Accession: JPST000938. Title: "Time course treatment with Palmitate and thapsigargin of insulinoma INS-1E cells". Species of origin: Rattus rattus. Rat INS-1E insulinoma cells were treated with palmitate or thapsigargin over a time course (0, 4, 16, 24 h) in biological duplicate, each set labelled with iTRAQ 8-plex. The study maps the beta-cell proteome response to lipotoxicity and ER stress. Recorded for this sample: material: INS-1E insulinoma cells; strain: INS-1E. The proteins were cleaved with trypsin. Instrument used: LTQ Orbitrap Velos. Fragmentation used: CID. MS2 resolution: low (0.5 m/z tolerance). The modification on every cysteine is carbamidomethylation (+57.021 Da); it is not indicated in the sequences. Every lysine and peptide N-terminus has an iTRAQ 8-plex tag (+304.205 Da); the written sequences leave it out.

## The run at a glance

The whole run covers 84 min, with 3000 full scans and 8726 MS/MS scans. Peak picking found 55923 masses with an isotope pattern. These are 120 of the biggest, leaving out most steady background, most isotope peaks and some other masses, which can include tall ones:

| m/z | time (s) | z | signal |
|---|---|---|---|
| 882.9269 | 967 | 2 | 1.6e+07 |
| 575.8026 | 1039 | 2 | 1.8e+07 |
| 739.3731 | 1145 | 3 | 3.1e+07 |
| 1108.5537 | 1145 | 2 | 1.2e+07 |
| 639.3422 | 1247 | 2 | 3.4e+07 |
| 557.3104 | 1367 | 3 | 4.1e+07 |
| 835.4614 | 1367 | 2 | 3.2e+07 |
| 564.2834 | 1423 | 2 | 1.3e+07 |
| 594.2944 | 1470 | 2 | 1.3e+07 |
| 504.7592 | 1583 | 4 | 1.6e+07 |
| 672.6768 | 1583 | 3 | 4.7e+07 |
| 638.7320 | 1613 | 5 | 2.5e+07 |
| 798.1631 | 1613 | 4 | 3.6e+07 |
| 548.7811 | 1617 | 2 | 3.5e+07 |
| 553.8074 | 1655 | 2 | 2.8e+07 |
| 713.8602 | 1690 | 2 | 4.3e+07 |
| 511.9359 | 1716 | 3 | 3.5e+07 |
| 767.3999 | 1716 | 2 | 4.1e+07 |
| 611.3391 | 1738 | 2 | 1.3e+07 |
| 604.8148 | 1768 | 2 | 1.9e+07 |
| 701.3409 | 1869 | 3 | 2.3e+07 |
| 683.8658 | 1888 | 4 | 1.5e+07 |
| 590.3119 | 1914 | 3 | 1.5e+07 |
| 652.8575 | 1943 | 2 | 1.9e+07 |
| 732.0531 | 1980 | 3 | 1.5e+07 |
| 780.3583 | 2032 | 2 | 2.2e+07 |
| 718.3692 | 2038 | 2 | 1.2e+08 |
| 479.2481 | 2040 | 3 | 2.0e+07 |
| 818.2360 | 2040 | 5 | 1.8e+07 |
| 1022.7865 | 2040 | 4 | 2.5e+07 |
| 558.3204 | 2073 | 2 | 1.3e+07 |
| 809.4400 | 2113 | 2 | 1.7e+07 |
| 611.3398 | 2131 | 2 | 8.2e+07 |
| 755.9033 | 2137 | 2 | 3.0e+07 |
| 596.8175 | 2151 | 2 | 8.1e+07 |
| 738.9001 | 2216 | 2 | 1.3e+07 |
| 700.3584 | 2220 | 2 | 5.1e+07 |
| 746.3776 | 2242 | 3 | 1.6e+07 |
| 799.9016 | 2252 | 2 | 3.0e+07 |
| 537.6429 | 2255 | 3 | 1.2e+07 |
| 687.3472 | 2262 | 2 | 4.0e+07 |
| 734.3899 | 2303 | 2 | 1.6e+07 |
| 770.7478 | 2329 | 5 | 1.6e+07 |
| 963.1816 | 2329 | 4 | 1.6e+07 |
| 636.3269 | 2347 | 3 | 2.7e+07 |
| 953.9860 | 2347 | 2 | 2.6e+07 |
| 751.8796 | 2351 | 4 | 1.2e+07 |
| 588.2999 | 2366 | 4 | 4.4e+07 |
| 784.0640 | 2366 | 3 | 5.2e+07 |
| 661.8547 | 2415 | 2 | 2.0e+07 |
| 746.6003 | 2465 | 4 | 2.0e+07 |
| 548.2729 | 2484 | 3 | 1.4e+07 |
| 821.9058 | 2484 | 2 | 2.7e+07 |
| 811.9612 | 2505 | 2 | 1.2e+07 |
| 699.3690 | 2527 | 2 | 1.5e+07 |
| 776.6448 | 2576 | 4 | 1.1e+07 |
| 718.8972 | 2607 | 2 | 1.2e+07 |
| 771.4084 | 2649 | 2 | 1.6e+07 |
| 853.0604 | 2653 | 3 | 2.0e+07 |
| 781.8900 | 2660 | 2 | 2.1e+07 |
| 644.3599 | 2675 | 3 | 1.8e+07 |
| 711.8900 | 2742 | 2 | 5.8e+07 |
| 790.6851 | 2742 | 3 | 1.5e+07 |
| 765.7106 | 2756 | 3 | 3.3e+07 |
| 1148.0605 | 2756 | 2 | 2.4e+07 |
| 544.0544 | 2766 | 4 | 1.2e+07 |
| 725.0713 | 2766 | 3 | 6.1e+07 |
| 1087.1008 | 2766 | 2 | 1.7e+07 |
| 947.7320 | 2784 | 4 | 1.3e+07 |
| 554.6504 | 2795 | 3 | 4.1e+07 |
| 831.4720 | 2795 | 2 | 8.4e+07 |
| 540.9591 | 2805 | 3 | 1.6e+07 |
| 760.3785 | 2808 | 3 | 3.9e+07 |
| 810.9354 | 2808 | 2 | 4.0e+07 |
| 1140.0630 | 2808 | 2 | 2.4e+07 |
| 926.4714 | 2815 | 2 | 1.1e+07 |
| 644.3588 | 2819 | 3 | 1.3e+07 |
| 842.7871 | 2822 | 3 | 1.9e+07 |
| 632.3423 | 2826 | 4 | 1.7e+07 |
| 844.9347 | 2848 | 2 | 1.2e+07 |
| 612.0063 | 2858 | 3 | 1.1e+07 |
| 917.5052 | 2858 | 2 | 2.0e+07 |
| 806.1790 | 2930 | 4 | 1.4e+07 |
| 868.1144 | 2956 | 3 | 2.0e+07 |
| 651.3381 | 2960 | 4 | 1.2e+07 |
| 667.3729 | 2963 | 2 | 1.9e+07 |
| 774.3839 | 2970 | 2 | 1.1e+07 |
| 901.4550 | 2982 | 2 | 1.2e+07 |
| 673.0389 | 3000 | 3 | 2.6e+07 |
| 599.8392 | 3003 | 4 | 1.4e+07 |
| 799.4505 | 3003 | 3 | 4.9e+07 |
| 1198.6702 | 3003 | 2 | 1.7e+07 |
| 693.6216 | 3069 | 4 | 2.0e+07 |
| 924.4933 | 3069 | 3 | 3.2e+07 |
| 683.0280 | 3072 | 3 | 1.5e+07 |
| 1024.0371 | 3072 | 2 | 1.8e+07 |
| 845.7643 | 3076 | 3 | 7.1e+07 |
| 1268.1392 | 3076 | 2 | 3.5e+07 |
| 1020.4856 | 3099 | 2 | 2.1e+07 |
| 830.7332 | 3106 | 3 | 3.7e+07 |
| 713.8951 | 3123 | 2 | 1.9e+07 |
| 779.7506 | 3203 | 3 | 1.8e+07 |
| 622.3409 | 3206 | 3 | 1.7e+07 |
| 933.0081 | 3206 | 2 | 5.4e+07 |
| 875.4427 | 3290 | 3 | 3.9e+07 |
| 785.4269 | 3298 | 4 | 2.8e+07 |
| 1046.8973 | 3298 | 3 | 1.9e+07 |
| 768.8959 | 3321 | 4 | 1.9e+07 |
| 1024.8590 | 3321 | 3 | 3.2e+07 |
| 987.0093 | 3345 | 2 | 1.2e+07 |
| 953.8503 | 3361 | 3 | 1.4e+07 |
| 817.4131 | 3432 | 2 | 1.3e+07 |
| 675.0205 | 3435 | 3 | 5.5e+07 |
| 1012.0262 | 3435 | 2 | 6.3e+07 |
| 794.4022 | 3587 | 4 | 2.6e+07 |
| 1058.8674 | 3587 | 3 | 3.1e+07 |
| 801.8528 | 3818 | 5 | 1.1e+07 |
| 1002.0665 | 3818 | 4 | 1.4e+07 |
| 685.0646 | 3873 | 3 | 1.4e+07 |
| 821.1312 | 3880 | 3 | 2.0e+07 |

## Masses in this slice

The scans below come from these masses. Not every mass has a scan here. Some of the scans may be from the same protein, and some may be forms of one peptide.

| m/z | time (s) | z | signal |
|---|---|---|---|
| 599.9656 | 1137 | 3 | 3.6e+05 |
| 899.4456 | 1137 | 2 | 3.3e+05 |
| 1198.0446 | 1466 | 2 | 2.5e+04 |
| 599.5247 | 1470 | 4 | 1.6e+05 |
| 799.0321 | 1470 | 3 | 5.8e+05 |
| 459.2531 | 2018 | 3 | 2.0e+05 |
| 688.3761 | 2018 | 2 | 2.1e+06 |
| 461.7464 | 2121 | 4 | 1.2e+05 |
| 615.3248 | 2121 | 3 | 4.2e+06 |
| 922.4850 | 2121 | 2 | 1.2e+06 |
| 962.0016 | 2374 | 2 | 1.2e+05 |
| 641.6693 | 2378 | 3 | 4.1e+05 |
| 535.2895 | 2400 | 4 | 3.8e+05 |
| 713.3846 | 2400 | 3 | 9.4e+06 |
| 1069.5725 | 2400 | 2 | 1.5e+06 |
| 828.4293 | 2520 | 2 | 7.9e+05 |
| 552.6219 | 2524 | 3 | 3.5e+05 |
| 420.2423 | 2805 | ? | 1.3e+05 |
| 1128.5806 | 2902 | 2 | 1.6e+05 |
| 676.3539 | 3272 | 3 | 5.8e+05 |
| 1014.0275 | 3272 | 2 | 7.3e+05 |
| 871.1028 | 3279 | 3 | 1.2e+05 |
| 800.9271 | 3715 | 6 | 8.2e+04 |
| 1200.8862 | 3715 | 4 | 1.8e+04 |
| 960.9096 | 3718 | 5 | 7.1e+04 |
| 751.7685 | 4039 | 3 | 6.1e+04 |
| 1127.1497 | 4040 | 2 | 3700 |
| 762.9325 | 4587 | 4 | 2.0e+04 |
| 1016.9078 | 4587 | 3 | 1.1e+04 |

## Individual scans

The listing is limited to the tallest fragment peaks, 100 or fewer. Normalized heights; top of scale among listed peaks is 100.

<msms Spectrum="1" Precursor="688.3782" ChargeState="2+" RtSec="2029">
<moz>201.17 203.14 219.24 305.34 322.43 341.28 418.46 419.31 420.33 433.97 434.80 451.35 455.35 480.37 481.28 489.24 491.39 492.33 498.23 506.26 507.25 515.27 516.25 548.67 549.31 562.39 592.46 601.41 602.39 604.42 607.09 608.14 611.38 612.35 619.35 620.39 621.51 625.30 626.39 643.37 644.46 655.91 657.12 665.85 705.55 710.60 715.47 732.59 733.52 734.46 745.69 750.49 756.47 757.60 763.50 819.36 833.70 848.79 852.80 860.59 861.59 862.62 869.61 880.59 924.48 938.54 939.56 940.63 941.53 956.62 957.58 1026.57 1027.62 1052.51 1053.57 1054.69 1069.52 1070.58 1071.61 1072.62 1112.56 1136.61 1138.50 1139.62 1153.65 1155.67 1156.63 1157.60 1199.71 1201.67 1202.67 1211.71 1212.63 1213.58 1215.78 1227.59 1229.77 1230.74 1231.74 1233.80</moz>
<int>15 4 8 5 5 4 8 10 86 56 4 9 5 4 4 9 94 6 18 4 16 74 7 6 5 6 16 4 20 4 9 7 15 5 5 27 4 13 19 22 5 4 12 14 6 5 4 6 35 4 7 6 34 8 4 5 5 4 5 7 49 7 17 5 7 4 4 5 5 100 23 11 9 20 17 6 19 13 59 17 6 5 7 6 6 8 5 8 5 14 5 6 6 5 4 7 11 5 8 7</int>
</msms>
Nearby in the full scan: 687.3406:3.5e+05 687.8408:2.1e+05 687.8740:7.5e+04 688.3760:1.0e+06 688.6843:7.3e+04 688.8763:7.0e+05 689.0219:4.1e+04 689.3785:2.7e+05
Best match: DSLIQPQDR
Confidence: 0.99
Ion assignments:
| m/z | ion |
|---|---|
| 418.46 | y3+ |
| 420.33 | b1+ |
| 489.24 | b2-H2O+ |
| 498.23 | y4-NH3+ |
| 507.25 | b2+ |
| 515.27 | y4+ |
| 516.25 | y4+ iso1 |
| 592.46 | a3+ |
| 602.39 | b3-H2O+ |
| 620.39 | b3+ |
| 621.51 | b3+ iso1 |
| 625.30 | y5-H2O+ |
| 626.39 | y5-NH3+ |
| 643.37 | y5+ |
| 644.46 | y5+ iso1 |
| 705.55 | a4+ |
| 715.47 | b4-H2O+ |
| 733.52 | b4+ |
| 734.46 | b4+ iso1 |
| 756.47 | y6+ |
| 757.60 | y6+ iso1 |
| 861.59 | b5+ |
| 862.62 | b5+ iso1 |
| 869.61 | y7+ |
| 938.54 | y8-H2O+ |
| 940.63 | b6-H2O+ |
| 956.62 | y8+ |
| 957.58 | y8+ iso1 |
| 1201.67 | b8+ |
| 1202.67 | b8+ iso1 |

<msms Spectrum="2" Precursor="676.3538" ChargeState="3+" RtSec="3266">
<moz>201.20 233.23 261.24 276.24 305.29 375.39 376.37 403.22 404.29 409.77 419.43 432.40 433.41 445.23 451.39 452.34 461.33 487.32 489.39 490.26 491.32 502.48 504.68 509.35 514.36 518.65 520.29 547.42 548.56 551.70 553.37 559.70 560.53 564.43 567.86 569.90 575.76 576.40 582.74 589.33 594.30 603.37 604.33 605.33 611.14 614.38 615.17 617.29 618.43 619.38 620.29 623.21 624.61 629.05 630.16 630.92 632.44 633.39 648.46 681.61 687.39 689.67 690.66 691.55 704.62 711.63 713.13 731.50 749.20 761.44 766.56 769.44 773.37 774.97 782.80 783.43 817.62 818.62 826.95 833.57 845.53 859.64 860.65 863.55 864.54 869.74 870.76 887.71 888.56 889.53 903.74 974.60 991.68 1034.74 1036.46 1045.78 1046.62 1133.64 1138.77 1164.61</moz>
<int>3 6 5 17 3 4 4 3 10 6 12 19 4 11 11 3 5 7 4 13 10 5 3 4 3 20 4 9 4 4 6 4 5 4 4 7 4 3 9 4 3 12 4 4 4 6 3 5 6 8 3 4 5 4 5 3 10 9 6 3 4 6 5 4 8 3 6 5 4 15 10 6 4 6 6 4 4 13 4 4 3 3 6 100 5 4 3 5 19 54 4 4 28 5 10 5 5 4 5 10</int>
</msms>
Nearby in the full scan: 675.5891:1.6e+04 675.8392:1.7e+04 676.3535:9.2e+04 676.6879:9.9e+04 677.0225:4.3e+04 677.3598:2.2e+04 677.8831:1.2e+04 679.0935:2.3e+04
Best match: VGDGAGGAFQPYLDSLR
Confidence: 0.99
Ion assignments:
| m/z | ion |
|---|---|
| 376.37 | a1+ |
| 404.29 | b1+ |
| 432.40 | y7++ |
| 445.23 | b8++ |
| 461.33 | b2+ |
| 490.26 | y4+ |
| 518.65 | b9++ |
| 569.90 | y9++ |
| 576.40 | b3+ |
| 582.74 | b10++ |
| 603.37 | y5+ |
| 604.33 | y5+ iso1 |
| 761.44 | b6+ |
| 766.56 | y6+ |
| 845.53 | y7-H2O+ |
| 863.55 | y7+ |
| 864.54 | y7+ iso1 |
| 889.53 | b8+ |
| 991.68 | y8+ |
| 1036.46 | b9+ |
| 1164.61 | b10+ |

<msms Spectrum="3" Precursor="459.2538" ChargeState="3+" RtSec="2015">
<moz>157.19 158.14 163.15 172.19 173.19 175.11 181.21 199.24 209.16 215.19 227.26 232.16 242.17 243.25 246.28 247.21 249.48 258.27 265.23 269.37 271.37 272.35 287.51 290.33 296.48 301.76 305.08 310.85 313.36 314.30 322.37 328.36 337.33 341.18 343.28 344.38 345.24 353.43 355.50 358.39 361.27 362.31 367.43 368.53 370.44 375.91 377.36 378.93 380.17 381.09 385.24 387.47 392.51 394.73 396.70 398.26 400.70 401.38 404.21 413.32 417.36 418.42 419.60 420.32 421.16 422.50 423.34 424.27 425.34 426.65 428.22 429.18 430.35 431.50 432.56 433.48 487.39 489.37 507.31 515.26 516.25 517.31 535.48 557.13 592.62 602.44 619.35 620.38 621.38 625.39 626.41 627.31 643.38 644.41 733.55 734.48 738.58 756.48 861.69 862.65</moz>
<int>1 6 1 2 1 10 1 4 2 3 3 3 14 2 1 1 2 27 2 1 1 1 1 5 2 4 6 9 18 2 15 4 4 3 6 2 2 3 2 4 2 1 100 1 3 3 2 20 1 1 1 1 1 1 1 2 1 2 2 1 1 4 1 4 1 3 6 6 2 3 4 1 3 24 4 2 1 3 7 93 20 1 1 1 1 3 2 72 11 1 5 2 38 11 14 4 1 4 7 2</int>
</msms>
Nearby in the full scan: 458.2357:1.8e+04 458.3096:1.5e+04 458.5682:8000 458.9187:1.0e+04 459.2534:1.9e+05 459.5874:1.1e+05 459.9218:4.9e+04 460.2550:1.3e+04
Same neutral mass as scan 1, at another charge and at about the same time. Shared peaks include that scan's b1+, b2+, b3+, b4+, y4+, y5+ and y6+.
Best match: DSLIQPQDR
Confidence: 0.99
Ion assignments:
| m/z | ion |
|---|---|
| 158.14 | y1-NH3+ |
| 175.11 | y1+ |
| 258.27 | y4++ |
| 290.33 | y2+ |
| 310.85 | b3++ |
| 313.36 | y5-H2O++ |
| 322.37 | y5++ |
| 367.43 | b4++ |
| 378.93 | y6++ |
| 420.32 | b1+ |
| 421.16 | b1+ iso1 |
| 431.50 | b5++ |
| 489.37 | b2-H2O+ |
| 507.31 | b2+ |
| 515.26 | y4+ |
| 516.25 | y4+ iso1 |
| 602.44 | b3-H2O+ |
| 620.38 | b3+ |
| 621.38 | b3+ iso1 |
| 643.38 | y5+ |
| 644.41 | y5+ iso1 |
| 733.55 | b4+ |
| 734.48 | b4+ iso1 |
| 756.48 | y6+ |

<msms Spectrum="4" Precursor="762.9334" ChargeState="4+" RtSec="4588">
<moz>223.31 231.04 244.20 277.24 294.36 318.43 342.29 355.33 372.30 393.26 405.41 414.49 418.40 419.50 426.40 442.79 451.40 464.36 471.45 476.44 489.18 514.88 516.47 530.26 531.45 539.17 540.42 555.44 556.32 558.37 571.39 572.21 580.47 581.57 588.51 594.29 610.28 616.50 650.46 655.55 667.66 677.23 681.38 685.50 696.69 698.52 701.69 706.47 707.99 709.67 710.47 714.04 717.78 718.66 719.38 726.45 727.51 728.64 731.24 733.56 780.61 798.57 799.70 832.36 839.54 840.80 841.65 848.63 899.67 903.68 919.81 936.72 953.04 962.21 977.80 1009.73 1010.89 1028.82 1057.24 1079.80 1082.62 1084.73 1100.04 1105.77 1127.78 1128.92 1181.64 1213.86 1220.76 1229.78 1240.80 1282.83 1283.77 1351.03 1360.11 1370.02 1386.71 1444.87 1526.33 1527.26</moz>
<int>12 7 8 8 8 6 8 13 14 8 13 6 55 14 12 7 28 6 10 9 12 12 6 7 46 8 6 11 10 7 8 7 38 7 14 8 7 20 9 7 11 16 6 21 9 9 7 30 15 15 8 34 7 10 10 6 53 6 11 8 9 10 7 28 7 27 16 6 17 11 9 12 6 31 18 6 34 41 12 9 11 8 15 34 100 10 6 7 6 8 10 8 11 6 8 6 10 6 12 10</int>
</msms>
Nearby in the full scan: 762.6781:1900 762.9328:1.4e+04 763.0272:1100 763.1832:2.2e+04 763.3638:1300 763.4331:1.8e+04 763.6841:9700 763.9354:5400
Best match: ILGPLTEVLEGVLQADQQLM[Oxidation]EK
Confidence: 0.99
Ion assignments:
| m/z | ion |
|---|---|
| 418.40 | b1+ |
| 419.50 | b1+ iso1 |
| 451.40 | y1+ |
| 531.45 | b2+ |
| 580.47 | y2+ |
| 581.57 | y2+ iso1 |
| 588.51 | b3+ |
| 685.50 | b4+ |
| 714.04 | b11++ |
| 727.51 | y3+ |
| 728.64 | y3+ iso1 |
| 780.61 | b5-H2O+ |
| 798.57 | b5+ |
| 840.80 | y12++ |
| 899.67 | b6+ |
| 919.81 | b15++ |
| 1010.89 | y15++ |
| 1028.82 | b7+ |
| 1127.78 | b8+ |
| 1128.92 | b8+ iso1 |
| 1240.80 | b9+ |
| 1282.83 | y8+ |
| 1370.02 | b10+ |

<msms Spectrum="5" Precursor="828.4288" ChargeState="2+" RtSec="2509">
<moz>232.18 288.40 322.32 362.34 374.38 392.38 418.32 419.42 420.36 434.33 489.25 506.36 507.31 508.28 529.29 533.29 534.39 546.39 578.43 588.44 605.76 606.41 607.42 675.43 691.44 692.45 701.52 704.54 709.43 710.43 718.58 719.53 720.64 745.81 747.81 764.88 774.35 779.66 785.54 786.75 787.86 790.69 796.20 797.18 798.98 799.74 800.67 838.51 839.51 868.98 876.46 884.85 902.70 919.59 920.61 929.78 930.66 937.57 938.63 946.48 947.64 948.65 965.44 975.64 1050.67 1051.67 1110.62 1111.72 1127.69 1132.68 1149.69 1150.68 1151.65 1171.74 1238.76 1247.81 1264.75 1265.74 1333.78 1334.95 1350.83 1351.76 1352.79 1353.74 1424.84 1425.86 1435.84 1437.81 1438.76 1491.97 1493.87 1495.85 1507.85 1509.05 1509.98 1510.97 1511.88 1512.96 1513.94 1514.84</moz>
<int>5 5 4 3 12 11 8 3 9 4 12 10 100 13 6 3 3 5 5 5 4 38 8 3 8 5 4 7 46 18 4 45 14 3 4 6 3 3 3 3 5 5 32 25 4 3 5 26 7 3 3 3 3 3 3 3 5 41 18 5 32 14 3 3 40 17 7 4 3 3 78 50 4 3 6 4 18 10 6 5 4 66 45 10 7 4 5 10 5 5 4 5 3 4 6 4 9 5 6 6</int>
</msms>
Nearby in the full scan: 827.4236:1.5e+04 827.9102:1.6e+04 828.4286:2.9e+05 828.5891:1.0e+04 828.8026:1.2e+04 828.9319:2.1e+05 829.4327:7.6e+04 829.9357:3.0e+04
Best match: SDVLVEYQGEGR
Confidence: 0.99
Ion assignments:
| m/z | ion |
|---|---|
| 232.18 | y2+ |
| 392.38 | b1+ |
| 418.32 | y4+ |
| 419.42 | y4+ iso1 |
| 489.25 | b2-H2O+ |
| 507.31 | b2+ |
| 508.28 | b2+ iso1 |
| 546.39 | y5+ |
| 578.43 | a3+ |
| 588.44 | b3-H2O+ |
| 606.41 | b3+ |
| 607.42 | b3+ iso1 |
| 701.52 | b4-H2O+ |
| 709.43 | y6+ |
| 710.43 | y6+ iso1 |
| 719.53 | b4+ |
| 720.64 | b4+ iso1 |
| 790.69 | a5+ |
| 800.67 | b5-H2O+ |
| 838.51 | y7+ |
| 839.51 | y7+ iso1 |
| 920.61 | y8-NH3+ |
| 937.57 | y8+ |
| 938.63 | y8+ iso1 |
| 947.64 | b6+ |
| 948.65 | b6+ iso1 |
| 1050.67 | y9+ |
| 1051.67 | y9+ iso1 |
| 1110.62 | b7+ |
| 1111.72 | b7+ iso1 |
| 1132.68 | y10-NH3+ |
| 1149.69 | y10+ |
| 1150.68 | y10+ iso1 |
| 1238.76 | b8+ |
| 1264.75 | y11+ |
| 1265.74 | y11+ iso1 |
| 1424.84 | b10+ |
| 1425.86 | b10+ iso1 |

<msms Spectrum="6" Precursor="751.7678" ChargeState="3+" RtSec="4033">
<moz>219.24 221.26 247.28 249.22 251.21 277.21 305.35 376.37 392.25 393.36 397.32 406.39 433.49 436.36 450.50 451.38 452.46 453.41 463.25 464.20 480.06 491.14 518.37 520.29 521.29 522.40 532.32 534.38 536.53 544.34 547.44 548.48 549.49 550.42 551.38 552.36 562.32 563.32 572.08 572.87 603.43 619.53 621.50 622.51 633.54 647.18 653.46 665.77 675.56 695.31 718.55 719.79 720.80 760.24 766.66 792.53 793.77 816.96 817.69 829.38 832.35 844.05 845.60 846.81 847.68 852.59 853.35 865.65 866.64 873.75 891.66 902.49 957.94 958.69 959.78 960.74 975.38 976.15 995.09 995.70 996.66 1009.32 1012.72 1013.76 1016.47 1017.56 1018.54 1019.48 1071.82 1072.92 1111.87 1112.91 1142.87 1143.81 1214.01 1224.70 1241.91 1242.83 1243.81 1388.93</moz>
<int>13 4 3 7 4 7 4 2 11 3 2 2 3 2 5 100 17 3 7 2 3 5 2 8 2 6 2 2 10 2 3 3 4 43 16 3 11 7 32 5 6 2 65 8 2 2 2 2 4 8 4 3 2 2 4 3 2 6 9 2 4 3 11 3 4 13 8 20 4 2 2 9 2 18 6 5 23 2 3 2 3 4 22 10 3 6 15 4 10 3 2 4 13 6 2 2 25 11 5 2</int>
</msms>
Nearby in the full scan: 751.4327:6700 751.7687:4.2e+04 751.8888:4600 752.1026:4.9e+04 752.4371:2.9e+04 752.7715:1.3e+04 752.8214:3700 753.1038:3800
Best match: TNPDLLLAVFEDAVK
Confidence: 0.99
Ion assignments:
| m/z | ion |
|---|---|
| 406.39 | b1+ |
| 451.38 | y1+ |
| 452.46 | y1+ iso1 |
| 536.53 | b7++ |
| 550.42 | y2+ |
| 551.38 | y2+ iso1 |
| 572.08 | b8++ |
| 621.50 | y3+ or b9++ |
| 695.31 | b10++ |
| 718.55 | y4-H2O+ |
| 845.60 | b5+ |
| 852.59 | b13++ |
| 865.65 | y5+ |
| 866.64 | y5+ iso1 |
| 902.49 | b14++ |
| 958.69 | b6+ |
| 959.78 | b6+ iso1 |
| 995.70 | y6-NH3+ |
| 1012.72 | y6+ |
| 1013.76 | y6+ iso1 |
| 1071.82 | b7+ |
| 1072.92 | b7+ iso1 |
| 1111.87 | y7+ |
| 1142.87 | b8+ |
| 1143.81 | b8+ iso1 |
| 1241.91 | b9+ |
| 1242.83 | b9+ iso1 |
| 1388.93 | b10+ |

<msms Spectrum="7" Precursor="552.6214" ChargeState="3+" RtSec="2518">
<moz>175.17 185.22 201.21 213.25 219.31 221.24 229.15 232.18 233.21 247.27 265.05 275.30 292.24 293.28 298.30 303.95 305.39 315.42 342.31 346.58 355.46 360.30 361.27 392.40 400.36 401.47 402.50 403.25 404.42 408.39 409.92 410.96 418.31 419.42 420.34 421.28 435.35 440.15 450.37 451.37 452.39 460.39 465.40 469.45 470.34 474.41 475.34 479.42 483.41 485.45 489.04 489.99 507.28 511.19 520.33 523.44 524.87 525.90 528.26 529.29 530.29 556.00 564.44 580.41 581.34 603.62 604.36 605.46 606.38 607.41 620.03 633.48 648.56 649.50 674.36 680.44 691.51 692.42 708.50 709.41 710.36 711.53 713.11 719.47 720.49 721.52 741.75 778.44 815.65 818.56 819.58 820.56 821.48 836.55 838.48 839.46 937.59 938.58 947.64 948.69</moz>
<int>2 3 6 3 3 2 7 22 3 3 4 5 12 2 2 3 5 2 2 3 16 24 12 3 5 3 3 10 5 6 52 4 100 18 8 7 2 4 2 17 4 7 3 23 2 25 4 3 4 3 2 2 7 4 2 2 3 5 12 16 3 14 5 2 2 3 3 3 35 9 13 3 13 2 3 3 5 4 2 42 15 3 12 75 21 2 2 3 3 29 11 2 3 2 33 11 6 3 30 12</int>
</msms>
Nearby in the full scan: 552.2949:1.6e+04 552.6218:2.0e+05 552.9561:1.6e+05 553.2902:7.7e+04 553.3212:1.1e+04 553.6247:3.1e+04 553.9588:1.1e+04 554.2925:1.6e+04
The same neutral mass as scan 5, at another charge and at about the same time. Recurring here: scan 5's b3+, b4+, b6+, y2+, y4+, y6+, y7+ and y8+.
Best match: SDVLVEYQGEGR
Confidence: 0.99
Ion assignments:
| m/z | ion |
|---|---|
| 175.17 | y1+ |
| 232.18 | y2+ |
| 355.46 | y6++ |
| 360.30 | b4++ |
| 361.27 | y3+ |
| 392.40 | b1+ |
| 409.92 | b5++ |
| 418.31 | y4+ |
| 419.42 | y4+ iso1 |
| 469.45 | y8++ |
| 474.41 | b6++ |
| 507.28 | b2+ |
| 528.26 | y5-H2O+ |
| 529.29 | y5-NH3+ |
| 530.29 | y5-NH3+ iso1 |
| 556.00 | b7++ |
| 606.38 | b3+ |
| 607.41 | b3+ iso1 |
| 620.03 | b8++ |
| 648.56 | b9++ |
| 709.41 | y6+ |
| 710.36 | y6+ iso1 |
| 713.11 | b10++ |
| 719.47 | b4+ |
| 720.49 | b4+ iso1 |
| 818.56 | b5+ |
| 819.58 | b5+ iso1 |
| 838.48 | y7+ |
| 839.46 | y7+ iso1 |
| 937.59 | y8+ |
| 938.58 | y8+ iso1 |
| 947.64 | b6+ |
| 948.69 | b6+ iso1 |

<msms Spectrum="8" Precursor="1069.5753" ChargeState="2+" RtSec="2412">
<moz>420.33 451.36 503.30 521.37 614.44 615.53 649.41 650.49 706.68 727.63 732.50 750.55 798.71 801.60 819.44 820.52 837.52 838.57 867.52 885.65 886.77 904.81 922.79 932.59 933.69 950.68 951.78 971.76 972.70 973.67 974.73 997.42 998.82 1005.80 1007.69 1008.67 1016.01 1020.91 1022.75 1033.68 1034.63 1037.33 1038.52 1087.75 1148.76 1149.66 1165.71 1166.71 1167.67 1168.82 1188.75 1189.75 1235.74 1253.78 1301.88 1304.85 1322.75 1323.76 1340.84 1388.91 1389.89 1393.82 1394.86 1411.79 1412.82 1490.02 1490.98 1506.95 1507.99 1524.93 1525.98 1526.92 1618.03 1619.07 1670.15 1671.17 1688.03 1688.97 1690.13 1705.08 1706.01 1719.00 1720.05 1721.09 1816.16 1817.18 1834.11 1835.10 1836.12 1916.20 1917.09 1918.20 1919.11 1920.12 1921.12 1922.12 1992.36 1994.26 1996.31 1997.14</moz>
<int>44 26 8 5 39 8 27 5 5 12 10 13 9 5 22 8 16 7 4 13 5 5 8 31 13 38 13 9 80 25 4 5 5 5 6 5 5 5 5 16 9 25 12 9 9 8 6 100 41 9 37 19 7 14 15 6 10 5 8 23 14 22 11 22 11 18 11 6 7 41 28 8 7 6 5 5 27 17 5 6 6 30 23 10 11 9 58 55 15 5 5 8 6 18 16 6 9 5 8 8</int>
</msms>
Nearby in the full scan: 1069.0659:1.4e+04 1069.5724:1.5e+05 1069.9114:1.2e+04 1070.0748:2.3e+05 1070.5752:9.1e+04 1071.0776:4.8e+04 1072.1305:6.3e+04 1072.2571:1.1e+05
Best match: DTQTSITDSSAIYK
Confidence: 0.99
Ion assignments:
| m/z | ion |
|---|---|
| 420.33 | b1+ |
| 451.36 | y1+ |
| 503.30 | b2-H2O+ |
| 521.37 | b2+ |
| 614.44 | y2+ |
| 615.53 | y2+ iso1 |
| 649.41 | b3+ |
| 650.49 | b3+ iso1 |
| 727.63 | y3+ |
| 732.50 | b4-H2O+ |
| 750.55 | b4+ |
| 798.71 | y4+ |
| 819.44 | b5-H2O+ |
| 837.52 | b5+ |
| 838.57 | b5+ iso1 |
| 885.65 | y5+ |
| 886.77 | y5+ iso1 |
| 932.59 | b6-H2O+ |
| 933.69 | b6-H2O+ iso1 |
| 950.68 | b6+ |
| 951.78 | b6+ iso1 |
| 972.70 | y6+ |
| 973.67 | y6+ iso1 |
| 1033.68 | b7-H2O+ |
| 1087.75 | y7+ |
| 1148.76 | b8-H2O+ |
| 1166.71 | b8+ |
| 1167.67 | b8+ iso1 |
| 1188.75 | y8+ |
| 1189.75 | y8+ iso1 |
| 1235.74 | b9-H2O+ |
| 1253.78 | b9+ |
| 1301.88 | y9+ |
| 1322.75 | b10-H2O+ |
| 1340.84 | b10+ |
| 1388.91 | y10+ |
| 1389.89 | y10+ iso1 |
| 1393.82 | b11-H2O+ |
| 1394.86 | b11-H2O+ iso1 |
| 1411.79 | b11+ |
| 1412.82 | b11+ iso1 |
| 1490.02 | y11+ |
| 1490.98 | y11+ iso1 |
| 1506.95 | b12-H2O+ |
| 1507.99 | b12-NH3+ |
| 1524.93 | b12+ |
| 1525.98 | b12+ iso1 |
| 1618.03 | y12+ |
| 1619.07 | y12+ iso1 |
| 1688.03 | b13+ |
| 1688.97 | b13+ iso1 |
| 1719.00 | y13+ |
| 1720.05 | y13+ iso1 |

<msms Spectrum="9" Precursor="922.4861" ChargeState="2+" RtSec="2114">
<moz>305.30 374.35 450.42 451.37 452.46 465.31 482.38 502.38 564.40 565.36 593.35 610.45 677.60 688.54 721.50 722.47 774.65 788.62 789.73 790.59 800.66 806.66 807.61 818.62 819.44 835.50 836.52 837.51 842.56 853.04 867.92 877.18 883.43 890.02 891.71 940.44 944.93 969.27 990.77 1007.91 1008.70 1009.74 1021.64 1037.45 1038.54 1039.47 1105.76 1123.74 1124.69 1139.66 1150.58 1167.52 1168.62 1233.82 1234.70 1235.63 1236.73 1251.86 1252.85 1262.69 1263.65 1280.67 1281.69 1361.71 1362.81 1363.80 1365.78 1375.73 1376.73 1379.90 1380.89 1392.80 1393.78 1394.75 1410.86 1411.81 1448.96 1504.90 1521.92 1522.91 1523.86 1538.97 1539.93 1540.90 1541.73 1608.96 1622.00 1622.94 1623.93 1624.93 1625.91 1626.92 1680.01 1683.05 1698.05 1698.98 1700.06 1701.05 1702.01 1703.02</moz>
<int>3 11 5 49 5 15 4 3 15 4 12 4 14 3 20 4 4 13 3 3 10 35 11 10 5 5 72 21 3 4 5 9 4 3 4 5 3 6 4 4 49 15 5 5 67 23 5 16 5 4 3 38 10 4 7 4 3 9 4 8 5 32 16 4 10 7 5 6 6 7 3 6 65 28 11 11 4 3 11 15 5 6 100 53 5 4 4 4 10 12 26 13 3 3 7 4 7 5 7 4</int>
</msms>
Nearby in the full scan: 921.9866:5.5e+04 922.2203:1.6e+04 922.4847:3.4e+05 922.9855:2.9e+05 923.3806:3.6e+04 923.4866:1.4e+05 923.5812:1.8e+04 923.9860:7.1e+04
Best match: CQQDSDELLK
Confidence: 0.99
Ion assignments:
| m/z | ion |
|---|---|
| 451.37 | y1+ |
| 452.46 | y1+ iso1 |
| 465.31 | b1+ |
| 564.40 | y2+ |
| 593.35 | b2+ |
| 677.60 | y3+ |
| 721.50 | b3+ |
| 722.47 | b3+ iso1 |
| 788.62 | y4-H2O+ |
| 789.73 | y4-H2O+ iso1 |
| 806.66 | y4+ |
| 807.61 | y4+ iso1 |
| 818.62 | b4-H2O+ |
| 836.52 | b4+ |
| 837.51 | b4+ iso1 |
| 990.77 | y6-H2O+ |
| 1008.70 | y6+ |
| 1009.74 | y6+ iso1 |
| 1038.54 | b6+ |
| 1039.47 | b6+ iso1 |
| 1105.76 | y7-H2O+ |
| 1123.74 | y7+ |
| 1124.69 | y7+ iso1 |
| 1150.58 | b7-NH3+ |
| 1167.52 | b7+ |
| 1168.62 | b7+ iso1 |
| 1233.82 | y8-H2O+ |
| 1234.70 | y8-NH3+ |
| 1235.63 | y8-NH3+ iso1 |
| 1251.86 | y8+ |
| 1252.85 | y8+ iso1 |
| 1262.69 | b8-H2O+ |
| 1280.67 | b8+ |
| 1281.69 | b8+ iso1 |
| 1362.81 | y9-NH3+ |
| 1363.80 | y9-NH3+ iso1 |
| 1365.78 | a9+ |
| 1375.73 | b9-H2O+ |
| 1376.73 | b9-NH3+ |
| 1379.90 | y9+ |
| 1380.89 | y9+ iso1 |
| 1393.78 | b9+ |
| 1394.75 | b9+ iso1 |

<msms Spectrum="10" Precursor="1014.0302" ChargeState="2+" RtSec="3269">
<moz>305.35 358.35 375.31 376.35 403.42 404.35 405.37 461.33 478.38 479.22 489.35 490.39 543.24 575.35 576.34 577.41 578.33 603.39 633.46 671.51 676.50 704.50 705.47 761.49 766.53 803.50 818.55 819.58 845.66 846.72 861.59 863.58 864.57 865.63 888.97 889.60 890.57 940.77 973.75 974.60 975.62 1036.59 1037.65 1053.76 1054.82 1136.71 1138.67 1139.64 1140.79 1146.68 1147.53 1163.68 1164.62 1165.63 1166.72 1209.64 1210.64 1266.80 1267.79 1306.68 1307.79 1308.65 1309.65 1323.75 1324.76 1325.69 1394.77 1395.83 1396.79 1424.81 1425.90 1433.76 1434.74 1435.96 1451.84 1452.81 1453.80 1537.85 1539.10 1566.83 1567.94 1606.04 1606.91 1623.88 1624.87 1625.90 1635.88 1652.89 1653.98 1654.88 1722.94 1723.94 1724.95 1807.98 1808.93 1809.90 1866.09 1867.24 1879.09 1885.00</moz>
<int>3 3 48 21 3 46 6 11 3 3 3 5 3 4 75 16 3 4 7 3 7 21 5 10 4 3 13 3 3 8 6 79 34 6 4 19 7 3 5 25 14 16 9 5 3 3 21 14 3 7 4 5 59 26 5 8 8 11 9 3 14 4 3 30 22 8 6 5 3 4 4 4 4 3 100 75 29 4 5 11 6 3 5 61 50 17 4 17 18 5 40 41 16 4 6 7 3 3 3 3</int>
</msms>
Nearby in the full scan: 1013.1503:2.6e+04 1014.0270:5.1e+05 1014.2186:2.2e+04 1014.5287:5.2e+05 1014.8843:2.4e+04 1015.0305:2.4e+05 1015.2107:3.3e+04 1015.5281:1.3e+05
The same neutral mass as scan 2, in a different charge state and at about the same time. Recurring here: scan 2's b6+, b8+, b9+, b10+, y4+, y5+, y6+ and y7+.
Best match: VGDGAGGAFQPYLDSLR
Confidence: 0.99
Ion assignments:
| m/z | ion |
|---|---|
| 358.35 | y3-NH3+ |
| 375.31 | y3+ |
| 404.35 | b1+ |
| 405.37 | b1+ iso1 |
| 461.33 | b2+ |
| 490.39 | y4+ |
| 576.34 | b3+ |
| 577.41 | b3+ iso1 |
| 603.39 | y5+ |
| 633.46 | b4+ |
| 676.50 | a5+ |
| 704.50 | b5+ |
| 705.47 | b5+ iso1 |
| 761.49 | b6+ |
| 766.53 | y6+ |
| 818.55 | b7+ |
| 819.58 | b7+ iso1 |
| 861.59 | a8+ |
| 863.58 | y7+ |
| 864.57 | y7+ iso1 |
| 889.60 | b8+ |
| 890.57 | b8+ iso1 |
| 974.60 | y8-NH3+ |
| 975.62 | y8-NH3+ iso1 |
| 1036.59 | b9+ |
| 1037.65 | b9+ iso1 |
| 1136.71 | a10+ |
| 1138.67 | y9+ |
| 1139.64 | y9+ iso1 |
| 1146.68 | b10-H2O+ |
| 1147.53 | b10-H2O+ iso1 |
| 1164.62 | b10+ |
| 1165.63 | b10+ iso1 |
| 1209.64 | y10+ |
| 1266.80 | y11+ |
| 1267.79 | y11+ iso1 |
| 1306.68 | y12-NH3+ |
| 1323.75 | y12+ |
| 1324.76 | y12+ iso1 |
| 1394.77 | y13+ |
| 1395.83 | y13+ iso1 |
| 1424.81 | b12+ |
| 1425.90 | b12+ iso1 |
| 1433.76 | y14-H2O+ |
| 1434.74 | y14-NH3+ |
| 1451.84 | y14+ |
| 1452.81 | y14+ iso1 |
| 1537.85 | b13+ |
| 1566.83 | y15+ |
| 1567.94 | y15+ iso1 |
| 1606.91 | y16-NH3+ |
| 1623.88 | y16+ |
| 1624.87 | y16+ iso1 |
| 1635.88 | b14-NH3+ |
| 1652.89 | b14+ |
| 1653.98 | b14+ iso1 |
| 1722.94 | b15-NH3+ |
| 1723.94 | b15-NH3+ iso1 |

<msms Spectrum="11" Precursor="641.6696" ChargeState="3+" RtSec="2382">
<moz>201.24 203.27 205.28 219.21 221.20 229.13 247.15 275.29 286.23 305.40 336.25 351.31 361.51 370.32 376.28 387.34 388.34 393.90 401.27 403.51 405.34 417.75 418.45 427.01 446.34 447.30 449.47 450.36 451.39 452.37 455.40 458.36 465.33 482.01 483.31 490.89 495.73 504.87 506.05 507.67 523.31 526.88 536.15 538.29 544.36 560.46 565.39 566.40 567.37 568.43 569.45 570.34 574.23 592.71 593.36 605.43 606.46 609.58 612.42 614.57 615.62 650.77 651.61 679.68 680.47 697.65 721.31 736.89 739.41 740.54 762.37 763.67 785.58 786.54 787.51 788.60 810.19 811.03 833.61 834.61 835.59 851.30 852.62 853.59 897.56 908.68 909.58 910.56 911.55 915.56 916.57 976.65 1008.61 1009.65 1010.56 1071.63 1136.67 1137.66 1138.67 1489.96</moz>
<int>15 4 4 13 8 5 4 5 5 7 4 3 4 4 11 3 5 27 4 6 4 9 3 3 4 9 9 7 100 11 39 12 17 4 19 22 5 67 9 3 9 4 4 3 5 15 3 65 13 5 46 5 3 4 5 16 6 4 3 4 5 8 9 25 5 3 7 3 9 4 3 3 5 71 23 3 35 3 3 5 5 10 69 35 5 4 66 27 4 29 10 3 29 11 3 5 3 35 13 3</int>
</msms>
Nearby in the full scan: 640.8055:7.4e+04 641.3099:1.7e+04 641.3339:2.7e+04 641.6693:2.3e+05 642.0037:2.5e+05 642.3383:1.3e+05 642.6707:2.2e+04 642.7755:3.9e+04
Best match: AM[Oxidation]DTLGVEYGDK
Confidence: 0.99
Ion assignments:
| m/z | ion |
|---|---|
| 376.28 | b1+ |
| 393.90 | y4++ |
| 446.34 | b6-H2O++ |
| 451.39 | y1+ |
| 452.37 | y1+ iso1 |
| 455.40 | b6++ |
| 458.36 | y5++ |
| 504.87 | b7++ |
| 523.31 | b2+ |
| 560.46 | b8-H2O++ |
| 566.40 | y2+ |
| 567.37 | y2+ iso1 |
| 569.45 | b8++ |
| 605.43 | y3-H2O+ |
| 679.68 | b10++ |
| 736.89 | b11++ |
| 739.41 | b4+ |
| 740.54 | b4+ iso1 |
| 786.54 | y4+ |
| 787.51 | y4+ iso1 |
| 834.61 | b5-H2O+ |
| 852.62 | b5+ |
| 853.59 | b5+ iso1 |
| 897.56 | y5-H2O+ |
| 909.58 | b6+ |
| 910.56 | b6+ iso1 |
| 915.56 | y5+ |
| 916.57 | y5+ iso1 |
| 1008.61 | b7+ |
| 1009.65 | b7+ iso1 |
| 1071.63 | y7+ |
| 1137.66 | b8+ |
| 1138.67 | b8+ iso1 |

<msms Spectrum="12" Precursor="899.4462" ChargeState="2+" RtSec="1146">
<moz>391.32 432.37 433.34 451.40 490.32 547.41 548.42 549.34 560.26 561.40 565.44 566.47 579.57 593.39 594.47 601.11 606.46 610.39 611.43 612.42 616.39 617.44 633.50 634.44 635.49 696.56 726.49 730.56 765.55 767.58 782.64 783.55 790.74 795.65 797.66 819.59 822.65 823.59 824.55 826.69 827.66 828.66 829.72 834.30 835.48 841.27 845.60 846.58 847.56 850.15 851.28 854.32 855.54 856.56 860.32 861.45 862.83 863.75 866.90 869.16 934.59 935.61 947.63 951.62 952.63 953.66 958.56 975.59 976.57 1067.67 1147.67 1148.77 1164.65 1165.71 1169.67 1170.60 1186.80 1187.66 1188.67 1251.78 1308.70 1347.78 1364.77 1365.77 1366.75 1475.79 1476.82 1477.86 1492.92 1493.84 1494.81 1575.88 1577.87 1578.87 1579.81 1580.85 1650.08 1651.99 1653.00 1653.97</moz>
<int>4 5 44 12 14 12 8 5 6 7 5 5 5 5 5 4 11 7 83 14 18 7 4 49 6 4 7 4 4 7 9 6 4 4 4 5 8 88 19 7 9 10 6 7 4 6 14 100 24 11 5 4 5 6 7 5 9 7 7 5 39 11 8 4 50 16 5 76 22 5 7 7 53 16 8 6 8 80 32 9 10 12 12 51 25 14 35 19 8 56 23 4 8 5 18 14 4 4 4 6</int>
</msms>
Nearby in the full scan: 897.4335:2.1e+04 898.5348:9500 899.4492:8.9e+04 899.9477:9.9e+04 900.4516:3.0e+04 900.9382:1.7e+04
Best match: QGGSPDEPDCK
Confidence: 0.99
Ion assignments:
| m/z | ion |
|---|---|
| 433.34 | b1+ |
| 451.40 | y1+ |
| 490.32 | b2+ |
| 547.41 | b3+ |
| 593.39 | y2-H2O+ |
| 594.47 | y2-NH3+ |
| 606.46 | a4+ |
| 611.43 | y2+ |
| 612.42 | y2+ iso1 |
| 616.39 | b4-H2O+ |
| 634.44 | b4+ |
| 635.49 | b4+ iso1 |
| 726.49 | y3+ |
| 823.59 | y4+ |
| 824.55 | y4+ iso1 |
| 846.58 | b6+ |
| 847.56 | b6+ iso1 |
| 952.63 | y5+ |
| 953.66 | y5+ iso1 |
| 958.56 | b7-NH3+ |
| 975.59 | b7+ |
| 976.57 | b7+ iso1 |
| 1067.67 | y6+ |
| 1147.67 | y7-NH3+ |
| 1164.65 | y7+ |
| 1165.71 | y7+ iso1 |
| 1169.67 | b9-H2O+ |
| 1187.66 | b9+ |
| 1188.67 | b9+ iso1 |
| 1251.78 | y8+ |
| 1308.70 | y9+ |
| 1347.78 | b10+ |
| 1365.77 | y10+ |
| 1366.75 | y10+ iso1 |

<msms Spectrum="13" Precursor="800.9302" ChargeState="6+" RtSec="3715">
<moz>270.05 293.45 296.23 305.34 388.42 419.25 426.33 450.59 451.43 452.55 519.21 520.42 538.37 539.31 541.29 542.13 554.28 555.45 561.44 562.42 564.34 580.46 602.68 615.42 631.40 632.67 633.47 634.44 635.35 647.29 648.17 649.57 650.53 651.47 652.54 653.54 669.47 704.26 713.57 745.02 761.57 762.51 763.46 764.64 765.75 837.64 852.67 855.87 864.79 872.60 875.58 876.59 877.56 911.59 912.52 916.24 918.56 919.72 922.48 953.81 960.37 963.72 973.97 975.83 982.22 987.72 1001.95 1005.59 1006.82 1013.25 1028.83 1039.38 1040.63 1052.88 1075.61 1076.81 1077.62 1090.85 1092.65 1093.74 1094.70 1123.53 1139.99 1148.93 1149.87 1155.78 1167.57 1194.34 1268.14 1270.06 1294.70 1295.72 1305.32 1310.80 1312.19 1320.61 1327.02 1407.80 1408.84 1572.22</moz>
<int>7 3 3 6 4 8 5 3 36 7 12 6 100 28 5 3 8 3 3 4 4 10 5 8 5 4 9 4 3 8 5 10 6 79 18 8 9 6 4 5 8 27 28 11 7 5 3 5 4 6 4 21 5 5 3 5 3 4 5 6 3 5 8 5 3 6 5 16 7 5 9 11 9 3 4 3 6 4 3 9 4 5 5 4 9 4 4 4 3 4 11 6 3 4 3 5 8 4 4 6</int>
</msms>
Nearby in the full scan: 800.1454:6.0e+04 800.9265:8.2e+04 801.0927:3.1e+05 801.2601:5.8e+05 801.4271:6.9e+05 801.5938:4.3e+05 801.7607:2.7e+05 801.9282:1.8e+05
Best match: SKRPLLPHDEDSSDDIAVGLTCQHISYAVSVNHVK
Confidence: 0.95
Ion assignments:
| m/z | ion |
|---|---|
| 451.43 | y1+ |
| 452.55 | y1+ iso1 |
| 669.47 | y3-H2O+ |
| 987.72 | y6+ |
| 1077.62 | b4+ |
| 1093.74 | b14++ |
| 1149.87 | y18-H2O++ |
| 1194.34 | y19++ |
| 1407.80 | y10+ |
| 1408.84 | y10+ iso1 |

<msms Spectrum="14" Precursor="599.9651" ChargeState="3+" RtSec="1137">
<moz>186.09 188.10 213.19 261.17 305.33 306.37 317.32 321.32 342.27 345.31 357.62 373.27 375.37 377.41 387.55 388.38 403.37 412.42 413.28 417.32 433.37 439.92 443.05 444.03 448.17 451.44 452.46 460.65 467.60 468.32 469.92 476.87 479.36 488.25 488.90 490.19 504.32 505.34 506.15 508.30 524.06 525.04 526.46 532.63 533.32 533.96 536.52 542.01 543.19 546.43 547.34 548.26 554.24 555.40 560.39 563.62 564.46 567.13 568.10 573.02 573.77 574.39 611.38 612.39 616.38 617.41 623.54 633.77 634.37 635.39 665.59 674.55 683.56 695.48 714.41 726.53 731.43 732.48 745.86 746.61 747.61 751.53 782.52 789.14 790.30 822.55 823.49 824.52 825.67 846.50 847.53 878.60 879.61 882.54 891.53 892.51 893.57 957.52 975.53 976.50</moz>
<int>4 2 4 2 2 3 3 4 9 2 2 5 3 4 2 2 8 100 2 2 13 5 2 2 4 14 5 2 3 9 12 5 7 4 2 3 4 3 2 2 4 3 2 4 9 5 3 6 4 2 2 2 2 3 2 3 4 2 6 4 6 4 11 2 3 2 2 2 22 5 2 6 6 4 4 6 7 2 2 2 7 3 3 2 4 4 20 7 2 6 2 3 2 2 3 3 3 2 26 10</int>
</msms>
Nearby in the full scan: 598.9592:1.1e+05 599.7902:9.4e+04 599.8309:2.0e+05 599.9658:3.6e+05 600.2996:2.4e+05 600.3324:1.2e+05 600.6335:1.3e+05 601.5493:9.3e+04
Same neutral mass as scan 12, in a different charge state and at about the same time. The peaks in common include scan 12's b3+, b4+, b6+, b7+, y1+, y2+, y3+ and y4+.
Best match: QGGSPDEPDCK
Confidence: 0.99
Ion assignments:
| m/z | ion |
|---|---|
| 412.42 | y4++ |
| 433.37 | b1+ |
| 451.44 | y1+ |
| 452.46 | y1+ iso1 |
| 547.34 | b3+ |
| 611.38 | y2+ |
| 612.39 | y2+ iso1 |
| 616.38 | b4-H2O+ |
| 634.37 | b4+ |
| 635.39 | b4+ iso1 |
| 726.53 | y3+ |
| 731.43 | b5+ |
| 732.48 | b5+ iso1 |
| 823.49 | y4+ |
| 824.52 | y4+ iso1 |
| 846.50 | b6+ |
| 847.53 | b6+ iso1 |
| 975.53 | b7+ |
| 976.50 | b7+ iso1 |

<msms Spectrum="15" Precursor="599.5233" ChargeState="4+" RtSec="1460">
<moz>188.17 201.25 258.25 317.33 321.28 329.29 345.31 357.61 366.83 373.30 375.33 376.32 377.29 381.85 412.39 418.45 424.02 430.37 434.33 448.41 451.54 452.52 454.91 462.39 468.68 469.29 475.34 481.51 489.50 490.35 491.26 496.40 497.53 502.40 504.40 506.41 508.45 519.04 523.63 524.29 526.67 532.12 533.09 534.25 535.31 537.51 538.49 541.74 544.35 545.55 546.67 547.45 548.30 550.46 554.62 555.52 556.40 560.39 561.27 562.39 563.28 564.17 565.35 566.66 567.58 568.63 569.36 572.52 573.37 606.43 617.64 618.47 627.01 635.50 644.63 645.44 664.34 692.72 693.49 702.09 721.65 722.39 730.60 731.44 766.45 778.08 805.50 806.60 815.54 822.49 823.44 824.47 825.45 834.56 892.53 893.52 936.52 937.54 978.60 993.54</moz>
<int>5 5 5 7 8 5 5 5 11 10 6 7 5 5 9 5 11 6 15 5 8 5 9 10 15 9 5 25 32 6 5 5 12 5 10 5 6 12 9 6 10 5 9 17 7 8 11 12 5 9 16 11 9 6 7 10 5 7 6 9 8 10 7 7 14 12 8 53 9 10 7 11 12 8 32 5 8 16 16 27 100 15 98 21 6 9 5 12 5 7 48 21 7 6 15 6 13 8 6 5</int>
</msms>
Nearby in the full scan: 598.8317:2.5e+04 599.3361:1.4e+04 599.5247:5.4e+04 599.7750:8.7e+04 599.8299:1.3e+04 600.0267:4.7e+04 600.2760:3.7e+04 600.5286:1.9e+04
Best match: EGDCGLGDSGPPGTSGRDNSR
Confidence: 0.99
Ion assignments:
| m/z | ion |
|---|---|
| 376.32 | y3+ |
| 434.33 | b1+ |
| 572.52 | y11++ |
| 606.43 | b3+ |
| 627.01 | b10++ |
| 644.63 | y13++ |
| 702.09 | y14++ |
| 721.65 | y15-H2O++ |
| 730.60 | y15++ |
| 766.45 | b4+ |
| 815.54 | y17++ |
| 823.44 | b5+ |
| 824.47 | b5+ iso1 |
| 892.53 | y8+ |
| 893.52 | y8+ iso1 |
| 936.52 | b6+ |
| 937.54 | b6+ iso1 |
| 993.54 | b7+ |

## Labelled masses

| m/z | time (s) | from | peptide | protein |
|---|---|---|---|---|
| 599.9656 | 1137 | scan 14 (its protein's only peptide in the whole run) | QGGSPDEPDCK | Akap8l (rests on one peptide) |
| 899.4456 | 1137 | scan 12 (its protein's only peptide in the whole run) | QGGSPDEPDCK | Akap8l (rests on one peptide) |
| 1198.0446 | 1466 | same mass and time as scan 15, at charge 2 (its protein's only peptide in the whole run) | EGDCGLGDSGPPGTSGRDNSR | Cpd (rests on one peptide) |
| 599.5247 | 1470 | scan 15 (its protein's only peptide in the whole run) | EGDCGLGDSGPPGTSGRDNSR | Cpd (rests on one peptide) |
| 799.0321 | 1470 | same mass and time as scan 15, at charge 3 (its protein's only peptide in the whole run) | EGDCGLGDSGPPGTSGRDNSR | Cpd (rests on one peptide) |
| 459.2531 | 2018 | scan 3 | DSLIQPQDR | Lemd3 |
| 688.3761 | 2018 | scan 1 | DSLIQPQDR | Lemd3 |
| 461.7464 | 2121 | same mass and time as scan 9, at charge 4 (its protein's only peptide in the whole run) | CQQDSDELLK | Uba6 (rests on one peptide) |
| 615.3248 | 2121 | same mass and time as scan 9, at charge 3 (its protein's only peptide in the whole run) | CQQDSDELLK | Uba6 (rests on one peptide) |
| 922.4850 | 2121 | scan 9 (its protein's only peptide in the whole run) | CQQDSDELLK | Uba6 (rests on one peptide) |
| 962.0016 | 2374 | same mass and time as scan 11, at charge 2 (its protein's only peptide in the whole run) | AM[Oxidation]DTLGVEYGDK | Gnao1 (rests on one peptide) |
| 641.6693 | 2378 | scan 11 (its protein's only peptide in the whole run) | AM[Oxidation]DTLGVEYGDK | Gnao1 (rests on one peptide) |
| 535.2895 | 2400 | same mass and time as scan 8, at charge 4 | DTQTSITDSSAIYK | Srprb |
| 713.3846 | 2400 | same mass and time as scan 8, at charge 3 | DTQTSITDSSAIYK | Srprb |
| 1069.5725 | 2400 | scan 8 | DTQTSITDSSAIYK | Srprb |
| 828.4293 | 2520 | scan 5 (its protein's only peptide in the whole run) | SDVLVEYQGEGR | Gns (rests on one peptide) |
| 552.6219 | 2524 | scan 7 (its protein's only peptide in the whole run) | SDVLVEYQGEGR | Gns (rests on one peptide) |
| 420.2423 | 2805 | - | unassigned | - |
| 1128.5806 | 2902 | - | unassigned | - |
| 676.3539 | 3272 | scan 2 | VGDGAGGAFQPYLDSLR | Srprb |
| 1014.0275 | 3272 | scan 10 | VGDGAGGAFQPYLDSLR | Srprb |
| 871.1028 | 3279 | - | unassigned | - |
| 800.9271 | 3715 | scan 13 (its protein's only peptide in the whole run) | SKRPLLPHDEDSSDDIAVGLTCQHISYAVSVNHVK | Ubiquitin carboxyl-terminal hydrolase (A6IIE7) (rests on one peptide) |
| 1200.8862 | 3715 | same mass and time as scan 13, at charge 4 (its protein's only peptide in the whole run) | SKRPLLPHDEDSSDDIAVGLTCQHISYAVSVNHVK | Ubiquitin carboxyl-terminal hydrolase (A6IIE7) (rests on one peptide) |
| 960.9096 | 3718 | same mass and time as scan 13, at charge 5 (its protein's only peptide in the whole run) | SKRPLLPHDEDSSDDIAVGLTCQHISYAVSVNHVK | Ubiquitin carboxyl-terminal hydrolase (A6IIE7) (rests on one peptide) |
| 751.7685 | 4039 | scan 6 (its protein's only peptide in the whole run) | TNPDLLLAVFEDAVK | Zfc3h1 (rests on one peptide) |
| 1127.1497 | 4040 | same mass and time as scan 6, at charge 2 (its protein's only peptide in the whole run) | TNPDLLLAVFEDAVK | Zfc3h1 (rests on one peptide) |
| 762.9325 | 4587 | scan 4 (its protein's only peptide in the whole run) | ILGPLTEVLEGVLQADQQLM[Oxidation]EK | Nup188 (rests on one peptide) |
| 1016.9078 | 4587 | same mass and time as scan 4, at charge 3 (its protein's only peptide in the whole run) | ILGPLTEVLEGVLQADQQLM[Oxidation]EK | Nup188 (rests on one peptide) |

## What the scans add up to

- Scans 2, 8 and 10: 2 peptides of Signal recognition particle receptor subunit beta (Srprb, Q4FZX7, Rattus norvegicus). These scans cover residues 9-25 and 89-102 of its 269 residues.